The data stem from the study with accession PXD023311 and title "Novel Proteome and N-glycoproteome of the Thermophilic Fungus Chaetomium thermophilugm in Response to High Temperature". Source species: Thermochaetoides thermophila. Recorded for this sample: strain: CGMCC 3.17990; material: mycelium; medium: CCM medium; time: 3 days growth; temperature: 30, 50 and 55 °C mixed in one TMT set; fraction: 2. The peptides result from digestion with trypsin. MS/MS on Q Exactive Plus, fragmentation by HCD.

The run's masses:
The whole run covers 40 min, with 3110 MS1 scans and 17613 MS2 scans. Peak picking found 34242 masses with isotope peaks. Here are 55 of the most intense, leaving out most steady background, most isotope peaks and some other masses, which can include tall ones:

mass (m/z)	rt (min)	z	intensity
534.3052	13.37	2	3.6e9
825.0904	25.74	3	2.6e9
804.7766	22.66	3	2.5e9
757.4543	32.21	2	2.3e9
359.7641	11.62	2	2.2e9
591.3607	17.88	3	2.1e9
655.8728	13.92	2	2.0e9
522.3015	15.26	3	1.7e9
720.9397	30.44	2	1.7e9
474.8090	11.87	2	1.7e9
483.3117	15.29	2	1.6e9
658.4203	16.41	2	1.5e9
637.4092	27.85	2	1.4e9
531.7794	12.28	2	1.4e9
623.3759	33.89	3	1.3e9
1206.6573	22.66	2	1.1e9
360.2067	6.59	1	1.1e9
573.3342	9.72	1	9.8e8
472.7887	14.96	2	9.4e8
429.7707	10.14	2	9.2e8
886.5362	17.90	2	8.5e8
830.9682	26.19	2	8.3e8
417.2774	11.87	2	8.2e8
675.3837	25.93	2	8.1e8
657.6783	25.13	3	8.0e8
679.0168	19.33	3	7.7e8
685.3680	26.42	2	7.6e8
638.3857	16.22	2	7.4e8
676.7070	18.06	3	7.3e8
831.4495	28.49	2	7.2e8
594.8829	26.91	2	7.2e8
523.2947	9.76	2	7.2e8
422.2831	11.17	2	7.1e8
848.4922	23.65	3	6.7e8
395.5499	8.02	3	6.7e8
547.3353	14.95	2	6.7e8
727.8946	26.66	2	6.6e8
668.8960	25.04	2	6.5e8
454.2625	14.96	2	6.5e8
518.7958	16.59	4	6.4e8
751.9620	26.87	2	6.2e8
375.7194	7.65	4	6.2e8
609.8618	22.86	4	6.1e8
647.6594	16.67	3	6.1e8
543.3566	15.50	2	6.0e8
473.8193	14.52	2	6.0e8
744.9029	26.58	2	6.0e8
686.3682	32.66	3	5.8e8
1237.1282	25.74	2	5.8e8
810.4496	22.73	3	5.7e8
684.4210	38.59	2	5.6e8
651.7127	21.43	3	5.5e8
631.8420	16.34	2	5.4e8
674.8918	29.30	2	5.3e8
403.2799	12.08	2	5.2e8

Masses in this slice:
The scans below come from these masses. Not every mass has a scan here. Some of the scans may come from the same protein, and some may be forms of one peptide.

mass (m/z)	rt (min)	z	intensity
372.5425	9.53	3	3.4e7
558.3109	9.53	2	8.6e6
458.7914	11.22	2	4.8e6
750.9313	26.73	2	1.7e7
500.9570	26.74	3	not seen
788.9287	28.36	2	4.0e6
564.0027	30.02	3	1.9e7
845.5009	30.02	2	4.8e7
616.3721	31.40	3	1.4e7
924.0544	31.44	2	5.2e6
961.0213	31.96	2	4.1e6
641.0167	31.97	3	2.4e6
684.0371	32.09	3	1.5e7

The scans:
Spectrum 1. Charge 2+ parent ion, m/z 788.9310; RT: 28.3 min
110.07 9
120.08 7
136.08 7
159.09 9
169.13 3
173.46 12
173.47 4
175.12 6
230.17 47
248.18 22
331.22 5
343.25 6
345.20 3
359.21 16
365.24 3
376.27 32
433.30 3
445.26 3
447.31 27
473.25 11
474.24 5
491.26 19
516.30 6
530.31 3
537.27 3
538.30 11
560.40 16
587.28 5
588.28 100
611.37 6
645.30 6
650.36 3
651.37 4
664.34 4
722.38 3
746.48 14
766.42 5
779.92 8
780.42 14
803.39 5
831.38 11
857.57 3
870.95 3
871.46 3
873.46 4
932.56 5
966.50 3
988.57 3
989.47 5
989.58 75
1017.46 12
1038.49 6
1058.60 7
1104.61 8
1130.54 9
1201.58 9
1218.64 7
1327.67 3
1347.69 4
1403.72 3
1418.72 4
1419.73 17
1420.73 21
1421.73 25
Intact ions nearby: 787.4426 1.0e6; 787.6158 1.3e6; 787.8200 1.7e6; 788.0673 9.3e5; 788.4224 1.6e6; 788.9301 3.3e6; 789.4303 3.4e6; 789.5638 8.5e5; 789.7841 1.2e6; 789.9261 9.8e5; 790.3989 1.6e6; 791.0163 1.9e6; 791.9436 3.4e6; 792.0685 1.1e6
Peak assignments:
* 376.27 = y(1)
* 447.31 = y(2)
* 560.40 = y(3)
* 746.48 = y(4)
* 932.56 = y(5)
* 989.58 = y(6)
* 1104.61 = y(7)
* 1218.64 = y(8)
* 359.21 = b(1)
* 473.25 = b(2)
* 588.28 = b(3)
* 645.30 = b(4)
* 831.38 = b(5)
* 1017.46 = b(6)
* 1130.54 = b(7)
* 1201.58 = b(8)
* 331.22 = a(1)
* 445.26 = a(2)
* 803.39 = a(5)
* 989.47 = a(6)
* 779.92 = precursor-H2O^2
* 780.42 = precursor-NH3^2
* 159.09 = Imm-W
* 230.17 = tag ion
Candidate: [TMT6plex]-ENN[Deamidated]GWWLAK[TMT6plex]
Chance of being right: 99%

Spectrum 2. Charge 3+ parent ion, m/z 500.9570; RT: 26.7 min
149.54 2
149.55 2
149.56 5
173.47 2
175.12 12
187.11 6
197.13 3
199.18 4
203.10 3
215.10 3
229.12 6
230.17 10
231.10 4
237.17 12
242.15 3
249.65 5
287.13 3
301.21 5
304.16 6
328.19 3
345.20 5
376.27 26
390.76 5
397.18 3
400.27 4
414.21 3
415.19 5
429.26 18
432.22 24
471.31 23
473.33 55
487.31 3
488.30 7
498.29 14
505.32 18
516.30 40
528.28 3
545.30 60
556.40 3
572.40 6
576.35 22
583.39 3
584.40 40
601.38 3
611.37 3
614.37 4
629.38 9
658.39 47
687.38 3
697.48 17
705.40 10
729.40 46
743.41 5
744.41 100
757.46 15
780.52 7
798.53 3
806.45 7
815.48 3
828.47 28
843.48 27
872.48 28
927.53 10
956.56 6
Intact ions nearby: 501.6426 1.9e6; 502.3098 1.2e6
Peak assignments:
* 175.12 = y(1)
* 304.16 = y(2)
* 432.22 = y(3)
* 545.30 = y(4)
* 658.39 = y(5)
* 757.46 = y(6)
* 872.48 = y(7)
* 301.21 = b(1)
* 429.26 = b(2)
* 516.30 = b(3)
* 629.38 = b(4)
* 744.41 = b(5)
* 843.48 = b(6)
* 956.56 = b(7)
* 287.13 = y(2)-NH3
* 414.21 = y(3)-H2O
* 415.19 = y(3)-NH3
* 528.28 = y(4)-NH3
* 498.29 = b(3)-H2O
* 611.37 = b(4)-H2O
* 488.30 = a(3)
* 601.38 = a(4)
* 815.48 = a(6)
* 187.11 = int DV-CO
* 215.10 = int DV
* 229.12 = int LD
* 242.15 = int LQ
* 328.19 = int LDV
* 230.17 = tag ion
Candidate: [TMT6plex]-AQSLDVLLQER
Chance of being right: 99%
Likely co-fragmented peptide: [TMT6plex]-VAAILTEAEK[TMT6plex] (3+), giving y(1) 376.27, b(2) 400.27, b(3) 471.31, y(2) 505.32, y(3) 576.35, b(4) 584.40, b(5) 697.48, y(4) 705.40, b(6) 798.53, y(5) 806.45

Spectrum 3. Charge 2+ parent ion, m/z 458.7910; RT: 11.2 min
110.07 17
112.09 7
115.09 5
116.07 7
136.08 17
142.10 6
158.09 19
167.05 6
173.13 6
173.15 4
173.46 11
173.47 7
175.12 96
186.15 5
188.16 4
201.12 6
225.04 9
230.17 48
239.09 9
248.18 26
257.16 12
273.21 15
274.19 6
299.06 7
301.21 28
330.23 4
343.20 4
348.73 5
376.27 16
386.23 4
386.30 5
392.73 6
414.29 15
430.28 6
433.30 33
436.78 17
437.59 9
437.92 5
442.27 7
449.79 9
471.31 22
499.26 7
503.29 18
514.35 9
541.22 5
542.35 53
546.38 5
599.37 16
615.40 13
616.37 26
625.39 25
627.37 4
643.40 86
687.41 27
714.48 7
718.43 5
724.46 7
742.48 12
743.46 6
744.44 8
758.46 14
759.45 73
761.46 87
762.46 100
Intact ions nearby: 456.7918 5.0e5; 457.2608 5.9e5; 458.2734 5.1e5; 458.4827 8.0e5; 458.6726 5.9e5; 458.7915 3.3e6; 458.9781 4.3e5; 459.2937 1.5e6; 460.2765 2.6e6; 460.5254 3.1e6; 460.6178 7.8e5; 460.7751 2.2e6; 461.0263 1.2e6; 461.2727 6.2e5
Peak assignments:
* 175.12 = y(1)
* 274.19 = y(2)
* 503.29 = y(5)
* 616.37 = y(6)
* 301.21 = b(1)
* 414.29 = b(2)
* 471.31 = b(3)
* 542.35 = b(4)
* 643.40 = b(5)
* 158.09 = y(1)-NH3
* 257.16 = y(2)-NH3
* 625.39 = b(5)-H2O
* 724.46 = b(6)-H2O
* 273.21 = a(1)
* 386.30 = a(2)
* 514.35 = a(4)
* 615.40 = a(5)
* 449.79 = precursor-H2O^2
* 343.20 = int IGAT
* 112.09 = Imm-R-NH3
* 230.17 = tag ion
Candidate: [TMT6plex]-AIGATVR
Chance of being right: 99%

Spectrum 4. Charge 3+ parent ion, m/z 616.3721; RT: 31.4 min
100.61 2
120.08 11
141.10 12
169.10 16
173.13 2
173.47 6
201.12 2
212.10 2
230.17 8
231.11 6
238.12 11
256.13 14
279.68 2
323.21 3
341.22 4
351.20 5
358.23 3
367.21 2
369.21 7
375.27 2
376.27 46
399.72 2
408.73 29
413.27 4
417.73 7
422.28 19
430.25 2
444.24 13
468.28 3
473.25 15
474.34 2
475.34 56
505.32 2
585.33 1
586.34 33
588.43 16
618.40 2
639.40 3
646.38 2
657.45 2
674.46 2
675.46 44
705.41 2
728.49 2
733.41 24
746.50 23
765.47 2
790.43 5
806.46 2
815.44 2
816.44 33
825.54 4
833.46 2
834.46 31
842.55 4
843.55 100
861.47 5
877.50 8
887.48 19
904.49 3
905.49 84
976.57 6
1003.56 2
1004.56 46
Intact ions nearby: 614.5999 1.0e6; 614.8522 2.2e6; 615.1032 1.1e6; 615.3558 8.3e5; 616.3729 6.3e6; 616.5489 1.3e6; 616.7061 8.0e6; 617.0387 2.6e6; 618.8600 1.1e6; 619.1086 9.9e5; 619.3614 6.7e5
Peak assignments:
* 376.27 = y(1)
* 475.34 = y(2)
* 588.43 = y(3)
* 675.46 = y(4)
* 746.50 = y(5)
* 843.55 = y(6)
* 422.28 = y(6)^2
* 358.23 = b(1)
* 473.25 = b(2)
* 586.34 = b(3)
* 733.41 = b(4)
* 834.46 = b(5)
* 905.49 = b(6)
* 1004.56 = b(7)
* 657.45 = y(4)-H2O
* 728.49 = y(5)-H2O
* 825.54 = y(6)-H2O
* 413.27 = y(6)-H2O^2
* 816.44 = b(5)-H2O
* 887.48 = b(6)-H2O
* 705.41 = a(4)
* 806.46 = a(5)
* 877.50 = a(6)
* 976.57 = a(7)
* 141.10 = int PA-CO
* 169.10 = int PA
* 173.13 = int SL-CO
* 201.12 = int SL
* 238.12 = int PAS-H2O
* 256.13 = int PAS
* 369.21 = int TAVP
* 468.28 = int PASLV
* 120.08 = Imm-F
* 230.17 = tag ion
Candidate: [TMT6plex]-QDLFTAVPASLVK[TMT6plex]
Chance of being right: 99%

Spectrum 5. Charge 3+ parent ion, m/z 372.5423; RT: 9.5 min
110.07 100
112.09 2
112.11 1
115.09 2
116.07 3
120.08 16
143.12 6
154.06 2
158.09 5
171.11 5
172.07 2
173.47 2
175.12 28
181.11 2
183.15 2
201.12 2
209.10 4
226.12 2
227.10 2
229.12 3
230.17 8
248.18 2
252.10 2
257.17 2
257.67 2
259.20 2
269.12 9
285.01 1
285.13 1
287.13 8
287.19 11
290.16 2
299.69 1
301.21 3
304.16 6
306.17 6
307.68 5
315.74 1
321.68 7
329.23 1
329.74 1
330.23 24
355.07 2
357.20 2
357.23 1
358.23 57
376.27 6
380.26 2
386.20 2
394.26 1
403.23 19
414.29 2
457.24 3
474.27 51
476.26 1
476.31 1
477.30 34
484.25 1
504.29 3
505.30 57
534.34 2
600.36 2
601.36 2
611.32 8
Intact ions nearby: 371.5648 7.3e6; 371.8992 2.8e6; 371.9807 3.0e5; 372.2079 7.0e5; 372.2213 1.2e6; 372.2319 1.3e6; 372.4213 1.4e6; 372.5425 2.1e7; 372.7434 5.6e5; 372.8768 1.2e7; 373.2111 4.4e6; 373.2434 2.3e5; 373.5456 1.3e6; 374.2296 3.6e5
Peak assignments:
* 175.12 = y(1)
* 304.16 = y(2)
* 403.23 = y(3)
* 474.27 = y(4)
* 611.32 = y(5)
* 306.17 = y(5)^2
* 287.19 = b(1)
* 358.23 = b(2)
* 505.30 = b(3)
* 321.68 = b(4)^2
* 357.20 = b(5)^2
* 158.09 = y(1)-NH3
* 287.13 = y(2)-NH3
* 386.20 = y(3)-NH3
* 457.24 = y(4)-NH3
* 259.20 = a(1)
* 330.23 = a(2)
* 477.30 = a(3)
* 143.12 = int AV-CO
* 171.11 = int AV
* 181.11 = int HA-CO
* 201.12 = int VE-CO
* 209.10 = int HA
* 229.12 = int VE
* 285.13 = int FH
* 110.07 = Imm-H
* 112.09 = Imm-R-NH3
* 120.08 = Imm-F
* 230.17 = tag ion
Candidate: [TMT6plex]-GAFHAVER
Chance of being right: 99%

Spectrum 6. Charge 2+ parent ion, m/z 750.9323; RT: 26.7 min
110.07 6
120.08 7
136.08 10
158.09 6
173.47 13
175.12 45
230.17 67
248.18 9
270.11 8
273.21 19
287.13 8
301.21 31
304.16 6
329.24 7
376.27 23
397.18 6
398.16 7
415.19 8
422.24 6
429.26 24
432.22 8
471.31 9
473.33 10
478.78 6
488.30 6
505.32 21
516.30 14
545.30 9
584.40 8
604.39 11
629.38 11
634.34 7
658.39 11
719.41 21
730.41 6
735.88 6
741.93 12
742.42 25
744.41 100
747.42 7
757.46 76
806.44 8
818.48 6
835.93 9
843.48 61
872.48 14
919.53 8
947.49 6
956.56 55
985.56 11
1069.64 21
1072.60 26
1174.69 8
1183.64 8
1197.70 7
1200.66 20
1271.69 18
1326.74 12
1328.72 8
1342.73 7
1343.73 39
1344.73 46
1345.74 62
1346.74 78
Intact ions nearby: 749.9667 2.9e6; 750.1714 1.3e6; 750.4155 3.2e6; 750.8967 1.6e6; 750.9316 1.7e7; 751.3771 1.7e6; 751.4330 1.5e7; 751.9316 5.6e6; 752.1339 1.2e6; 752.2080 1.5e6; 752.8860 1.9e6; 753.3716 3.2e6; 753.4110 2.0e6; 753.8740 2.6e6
Same neutral mass as scan 2, at another charge and at about the same time. The peaks in common include scan 2's b(7), y(1), y(2), y(3), y(4), y(5), y(6) and y(7).
Peak assignments:
* 175.12 = y(1)
* 304.16 = y(2)
* 432.22 = y(3)
* 545.30 = y(4)
* 658.39 = y(5)
* 757.46 = y(6)
* 872.48 = y(7)
* 985.56 = y(8)
* 1072.60 = y(9)
* 1200.66 = y(10)
* 301.21 = b(1)
* 429.26 = b(2)
* 516.30 = b(3)
* 629.38 = b(4)
* 744.41 = b(5)
* 843.48 = b(6)
* 956.56 = b(7)
* 1069.64 = b(8)
* 1197.70 = b(9)
* 1326.74 = b(10)
* 158.09 = y(1)-NH3
* 287.13 = y(2)-NH3
* 415.19 = y(3)-NH3
* 1183.64 = y(10)-NH3
* 273.21 = a(1)
* 488.30 = a(3)
* 741.93 = precursor-H2O^2
* 742.42 = precursor-NH3^2
* 230.17 = tag ion
Candidate: [TMT6plex]-AQSLDVLLQER
Chance of being right: 99%

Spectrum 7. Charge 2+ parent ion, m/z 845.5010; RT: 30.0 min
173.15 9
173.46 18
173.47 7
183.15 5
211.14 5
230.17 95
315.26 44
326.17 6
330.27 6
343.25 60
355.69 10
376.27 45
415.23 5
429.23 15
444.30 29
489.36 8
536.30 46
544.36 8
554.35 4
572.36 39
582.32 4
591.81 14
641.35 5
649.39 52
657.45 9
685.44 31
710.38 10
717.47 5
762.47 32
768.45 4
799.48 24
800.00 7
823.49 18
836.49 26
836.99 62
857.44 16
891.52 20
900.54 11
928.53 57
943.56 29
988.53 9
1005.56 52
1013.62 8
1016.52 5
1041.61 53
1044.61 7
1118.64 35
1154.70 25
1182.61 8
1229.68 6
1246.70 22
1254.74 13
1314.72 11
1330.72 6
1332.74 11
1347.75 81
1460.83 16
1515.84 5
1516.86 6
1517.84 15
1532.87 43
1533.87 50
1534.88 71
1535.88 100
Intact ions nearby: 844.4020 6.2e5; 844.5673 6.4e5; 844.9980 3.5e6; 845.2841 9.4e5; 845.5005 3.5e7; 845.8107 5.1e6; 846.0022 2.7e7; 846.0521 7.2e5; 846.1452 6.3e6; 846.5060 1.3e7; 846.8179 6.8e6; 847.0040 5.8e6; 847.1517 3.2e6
Peak assignments:
* 376.27 = y(1)
* 536.30 = y(2)
* 649.39 = y(3)
* 762.47 = y(4)
* 891.52 = y(5)
* 1005.56 = y(6)
* 1118.64 = y(7)
* 1246.70 = y(8)
* 1347.75 = y(9)
* 343.25 = b(1)
* 444.30 = b(2)
* 572.36 = b(3)
* 685.44 = b(4)
* 799.48 = b(5)
* 928.53 = b(6)
* 1041.61 = b(7)
* 1154.70 = b(8)
* 1314.72 = b(9)
* 988.53 = y(6)-NH3
* 1229.68 = y(8)-NH3
* 1330.72 = y(9)-NH3
* 554.35 = b(3)-H2O
* 315.26 = a(1)
* 544.36 = a(3)
* 657.45 = a(4)
* 900.54 = a(6)
* 1013.62 = a(7)
* 836.49 = precursor-H2O^2
* 836.99 = precursor-NH3^2
* 230.17 = tag ion
Candidate: [TMT6plex]-ITQLNEILC[Carbamidomethyl]K[TMT6plex]
Chance of being right: 99%
Likely co-fragmented peptide: [TMT6plex]-TGGHQFPIDVPLTPEEVLK[TMT6plex] (3+), giving y(2) 489.36, b(4) 582.32, b(5) 710.38, y(4) 717.47, b(6) 857.44, y(6) 943.56, y(7) 1044.61, b(9) 1182.61, y(9) 1254.74

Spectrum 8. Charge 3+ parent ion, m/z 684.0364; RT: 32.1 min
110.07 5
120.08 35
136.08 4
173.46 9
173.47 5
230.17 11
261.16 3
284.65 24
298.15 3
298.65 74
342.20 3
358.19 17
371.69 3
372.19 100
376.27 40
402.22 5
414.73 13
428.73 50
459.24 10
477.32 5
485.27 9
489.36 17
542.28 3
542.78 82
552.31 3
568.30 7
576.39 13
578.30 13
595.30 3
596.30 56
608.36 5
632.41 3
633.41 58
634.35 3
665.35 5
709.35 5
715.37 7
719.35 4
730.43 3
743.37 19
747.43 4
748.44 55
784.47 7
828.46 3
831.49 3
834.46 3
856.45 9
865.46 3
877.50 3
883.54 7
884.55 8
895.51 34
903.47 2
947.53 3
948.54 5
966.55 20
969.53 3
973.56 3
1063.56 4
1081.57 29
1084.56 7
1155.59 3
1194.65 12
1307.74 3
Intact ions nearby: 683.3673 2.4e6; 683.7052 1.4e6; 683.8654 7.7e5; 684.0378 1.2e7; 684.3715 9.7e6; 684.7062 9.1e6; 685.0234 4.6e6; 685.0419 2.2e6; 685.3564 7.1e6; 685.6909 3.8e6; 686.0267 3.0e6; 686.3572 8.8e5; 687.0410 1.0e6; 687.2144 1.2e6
Peak assignments:
* 376.27 = y(1)
* 489.36 = y(2)
* 576.39 = y(3)
* 633.41 = y(4)
* 748.44 = y(5)
* 895.51 = y(6)
* 966.55 = y(7)
* 1081.57 = y(8)
* 1194.65 = y(9)
* 1307.74 = y(10)
* 402.22 = b(2)
* 459.24 = b(3)
* 596.30 = b(4)
* 298.65 = b(4)^2
* 743.37 = b(5)
* 372.19 = b(5)^2
* 856.45 = b(6)
* 428.73 = b(6)^2
* 969.53 = b(7)
* 485.27 = b(7)^2
* 1084.56 = b(8)
* 542.78 = b(8)^2
* 1155.59 = b(9)
* 578.30 = b(9)^2
* 709.35 = b(11)^2
* 730.43 = y(5)-H2O
* 877.50 = y(6)-H2O
* 948.54 = y(7)-H2O
* 1063.56 = y(8)-H2O
* 568.30 = a(4)
* 715.37 = a(5)
* 828.46 = a(6)
* 261.16 = int FL
* 342.20 = int LLD
* 110.07 = Imm-H
* 120.08 = Imm-F
* 230.17 = tag ion
Candidate: [TMT6plex]-GDGHFLLDAFDGSLK[TMT6plex]
Chance of being right: 99%

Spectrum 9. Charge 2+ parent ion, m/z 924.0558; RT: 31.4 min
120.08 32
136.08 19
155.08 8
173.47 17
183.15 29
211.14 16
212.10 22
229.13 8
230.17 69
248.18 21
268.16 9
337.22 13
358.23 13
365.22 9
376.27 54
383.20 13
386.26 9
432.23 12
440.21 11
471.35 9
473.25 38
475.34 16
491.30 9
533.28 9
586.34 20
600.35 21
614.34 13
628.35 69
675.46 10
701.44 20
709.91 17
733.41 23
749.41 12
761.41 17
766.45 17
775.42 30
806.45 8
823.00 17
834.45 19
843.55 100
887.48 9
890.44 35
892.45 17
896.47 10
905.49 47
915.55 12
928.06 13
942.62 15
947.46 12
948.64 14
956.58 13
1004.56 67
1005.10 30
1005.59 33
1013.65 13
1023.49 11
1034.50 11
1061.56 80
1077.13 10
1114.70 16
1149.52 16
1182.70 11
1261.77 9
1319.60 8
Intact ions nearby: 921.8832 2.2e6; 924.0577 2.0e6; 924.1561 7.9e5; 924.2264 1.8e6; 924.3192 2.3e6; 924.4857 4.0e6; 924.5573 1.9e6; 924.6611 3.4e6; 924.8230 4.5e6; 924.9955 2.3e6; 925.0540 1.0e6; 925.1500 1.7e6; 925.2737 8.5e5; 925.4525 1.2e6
The same neutral mass as scan 4, in a different charge state and at about the same time. Shared peaks include that scan's b(3), b(5), b(6), b(7), y(1), y(2), y(4) and y(6).
Peak assignments:
* 376.27 = y(1)
* 475.34 = y(2)
* 675.46 = y(4)
* 843.55 = y(6)
* 942.62 = y(7)
* 1013.65 = y(8)
* 1114.70 = y(9)
* 1261.77 = y(10)
* 358.23 = b(1)
* 473.25 = b(2)
* 586.34 = b(3)
* 834.45 = b(5)
* 905.49 = b(6)
* 1004.56 = b(7)
* 887.48 = b(6)-H2O
* 268.16 = int AVP
* 120.08 = Imm-F
* 230.17 = tag ion
Candidate: [TMT6plex]-QDLFTAVPASLVK[TMT6plex]
Chance of being right: 99%

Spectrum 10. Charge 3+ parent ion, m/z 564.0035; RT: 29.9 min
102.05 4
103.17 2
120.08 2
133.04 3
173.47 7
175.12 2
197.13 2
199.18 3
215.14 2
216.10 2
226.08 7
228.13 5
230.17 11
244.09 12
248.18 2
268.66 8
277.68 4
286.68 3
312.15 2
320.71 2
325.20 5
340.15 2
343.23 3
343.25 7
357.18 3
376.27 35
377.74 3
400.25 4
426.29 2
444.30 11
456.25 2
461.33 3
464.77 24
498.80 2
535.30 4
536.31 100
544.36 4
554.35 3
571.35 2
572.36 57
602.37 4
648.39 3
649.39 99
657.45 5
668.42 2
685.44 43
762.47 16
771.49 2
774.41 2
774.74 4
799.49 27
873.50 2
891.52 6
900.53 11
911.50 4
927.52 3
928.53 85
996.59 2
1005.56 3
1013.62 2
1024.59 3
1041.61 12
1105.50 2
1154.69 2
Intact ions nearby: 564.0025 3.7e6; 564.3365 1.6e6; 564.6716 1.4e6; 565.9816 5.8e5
Same neutral mass as scan 7, in a different charge state and at about the same time. The peaks in common include that scan's b(7), b(8), y(1), y(2), y(3), y(4), y(5) and y(6).
Peak assignments:
* 376.27 = y(1)
* 536.31 = y(2)
* 268.66 = y(2)^2
* 649.39 = y(3)
* 325.20 = y(3)^2
* 762.47 = y(4)
* 891.52 = y(5)
* 1005.56 = y(6)
* 343.25 = b(1)
* 444.30 = b(2)
* 572.36 = b(3)
* 685.44 = b(4)
* 799.49 = b(5)
* 928.53 = b(6)
* 1041.61 = b(7)
* 1154.69 = b(8)
* 873.50 = y(5)-H2O
* 426.29 = b(2)-H2O
* 554.35 = b(3)-H2O
* 668.42 = b(4)-NH3
* 911.50 = b(6)-NH3
* 1024.59 = b(7)-NH3
* 544.36 = a(3)
* 657.45 = a(4)
* 771.49 = a(5)
* 900.53 = a(6)
* 1013.62 = a(7)
* 216.10 = int NE-CO
* 226.08 = int NE-H2O
* 228.13 = int LN
* 244.09 = int NE
* 357.18 = int LNE
* 102.05 = Imm-E
* 133.04 = Imm-C(cam)
* 230.17 = tag ion
Candidate: [TMT6plex]-ITQLNEILC[Carbamidomethyl]K[TMT6plex]
Chance of being right: 99%

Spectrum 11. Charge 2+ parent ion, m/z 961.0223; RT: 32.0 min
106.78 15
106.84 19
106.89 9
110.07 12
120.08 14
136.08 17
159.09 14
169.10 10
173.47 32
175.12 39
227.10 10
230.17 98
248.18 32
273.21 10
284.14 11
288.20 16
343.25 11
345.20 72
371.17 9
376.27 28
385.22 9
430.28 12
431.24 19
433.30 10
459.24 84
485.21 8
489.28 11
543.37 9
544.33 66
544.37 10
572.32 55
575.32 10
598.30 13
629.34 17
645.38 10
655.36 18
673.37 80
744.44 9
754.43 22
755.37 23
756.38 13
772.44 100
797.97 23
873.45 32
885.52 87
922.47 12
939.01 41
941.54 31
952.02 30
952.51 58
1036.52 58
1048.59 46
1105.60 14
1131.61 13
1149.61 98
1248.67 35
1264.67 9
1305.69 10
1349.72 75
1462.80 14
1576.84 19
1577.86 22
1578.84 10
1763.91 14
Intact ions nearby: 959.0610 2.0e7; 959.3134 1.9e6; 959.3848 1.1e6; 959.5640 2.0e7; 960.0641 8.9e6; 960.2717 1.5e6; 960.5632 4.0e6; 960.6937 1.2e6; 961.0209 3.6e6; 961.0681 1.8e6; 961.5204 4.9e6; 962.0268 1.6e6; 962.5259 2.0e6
Peak assignments:
* 175.12 = y(1)
* 288.20 = y(2)
* 489.28 = y(4)
* 873.45 = y(7)
* 1036.52 = y(8)
* 1248.67 = y(10)
* 1349.72 = y(11)
* 1462.80 = y(12)
* 1576.84 = y(13)
* 345.20 = b(1)
* 459.24 = b(2)
* 572.32 = b(3)
* 673.37 = b(4)
* 772.44 = b(5)
* 885.52 = b(6)
* 1048.59 = b(7)
* 385.22 = y(3)-NH3
* 655.36 = b(4)-H2O
* 754.43 = b(5)-H2O
* 1131.61 = b(8)-H2O
* 431.24 = a(2)
* 544.33 = a(3)
* 645.38 = a(4)
* 744.44 = a(5)
* 952.02 = precursor-H2O^2
* 952.51 = precursor-NH3^2
* 284.14 = int PW
* 371.17 = int PWS
* 485.21 = int PWSN
* 598.30 = int PWSNL
* 136.08 = Imm-Y
* 159.09 = Imm-W
* 230.17 = tag ion
* 1577.86 = y(13)+i
Candidate: [TMT6plex]-DNITVIYTPWSNLR
Chance of being right: 99%

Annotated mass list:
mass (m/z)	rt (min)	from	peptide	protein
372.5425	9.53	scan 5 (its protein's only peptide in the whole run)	[TMT6plex]-GAFHAVER	Threo-3-hydroxyaspartate ammonia-lyase-like protein (G0SDG4) (rests on one peptide)
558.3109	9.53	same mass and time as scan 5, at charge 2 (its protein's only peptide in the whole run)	[TMT6plex]-GAFHAVER	Threo-3-hydroxyaspartate ammonia-lyase-like protein (G0SDG4) (rests on one peptide)
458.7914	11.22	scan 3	[TMT6plex]-AIGATVR	Methyltransferase-like protein (G0SAM8)
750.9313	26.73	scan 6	[TMT6plex]-AQSLDVLLQER	Methyltransferase-like protein (G0SAM8)
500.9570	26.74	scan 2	[TMT6plex]-AQSLDVLLQER	Methyltransferase-like protein (G0SAM8)
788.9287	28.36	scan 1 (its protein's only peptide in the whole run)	[TMT6plex]-ENN[Deamidated]GWWLAK[TMT6plex]	Myosin-1 (G0SCX1) (rests on one peptide)
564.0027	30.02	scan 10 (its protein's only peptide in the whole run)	[TMT6plex]-ITQLNEILC[Carbamidomethyl]K[TMT6plex]	Adenylosuccinate lyase (G0S543) (rests on one peptide)
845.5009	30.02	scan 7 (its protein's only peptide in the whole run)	[TMT6plex]-ITQLNEILC[Carbamidomethyl]K[TMT6plex]	Adenylosuccinate lyase (G0S543) (rests on one peptide)
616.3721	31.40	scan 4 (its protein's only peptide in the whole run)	[TMT6plex]-QDLFTAVPASLVK[TMT6plex]	Signal recognition particle receptor subunit beta (G0S401) (rests on one peptide)
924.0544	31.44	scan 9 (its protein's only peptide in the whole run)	[TMT6plex]-QDLFTAVPASLVK[TMT6plex]	Signal recognition particle receptor subunit beta (G0S401) (rests on one peptide)
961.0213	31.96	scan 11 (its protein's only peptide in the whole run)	[TMT6plex]-DNITVIYTPWSNLR	NFACT RNA-binding domain-containing protein (G0RZC9) (rests on one peptide)
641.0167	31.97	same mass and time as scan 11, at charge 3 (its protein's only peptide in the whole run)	[TMT6plex]-DNITVIYTPWSNLR	NFACT RNA-binding domain-containing protein (G0RZC9) (rests on one peptide)
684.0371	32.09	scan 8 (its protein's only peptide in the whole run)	[TMT6plex]-GDGHFLLDAFDGSLK[TMT6plex]	Uncharacterized protein (G0SFJ7) (rests on one peptide)

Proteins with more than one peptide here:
- Scans 2, 3 and 6: 2 peptides of Methyltransferase-like protein (CTHT_0042840, G0SAM8, Chaetomium thermophilum). These scans cover residues 94-104 and 206-212 of its 495 residues.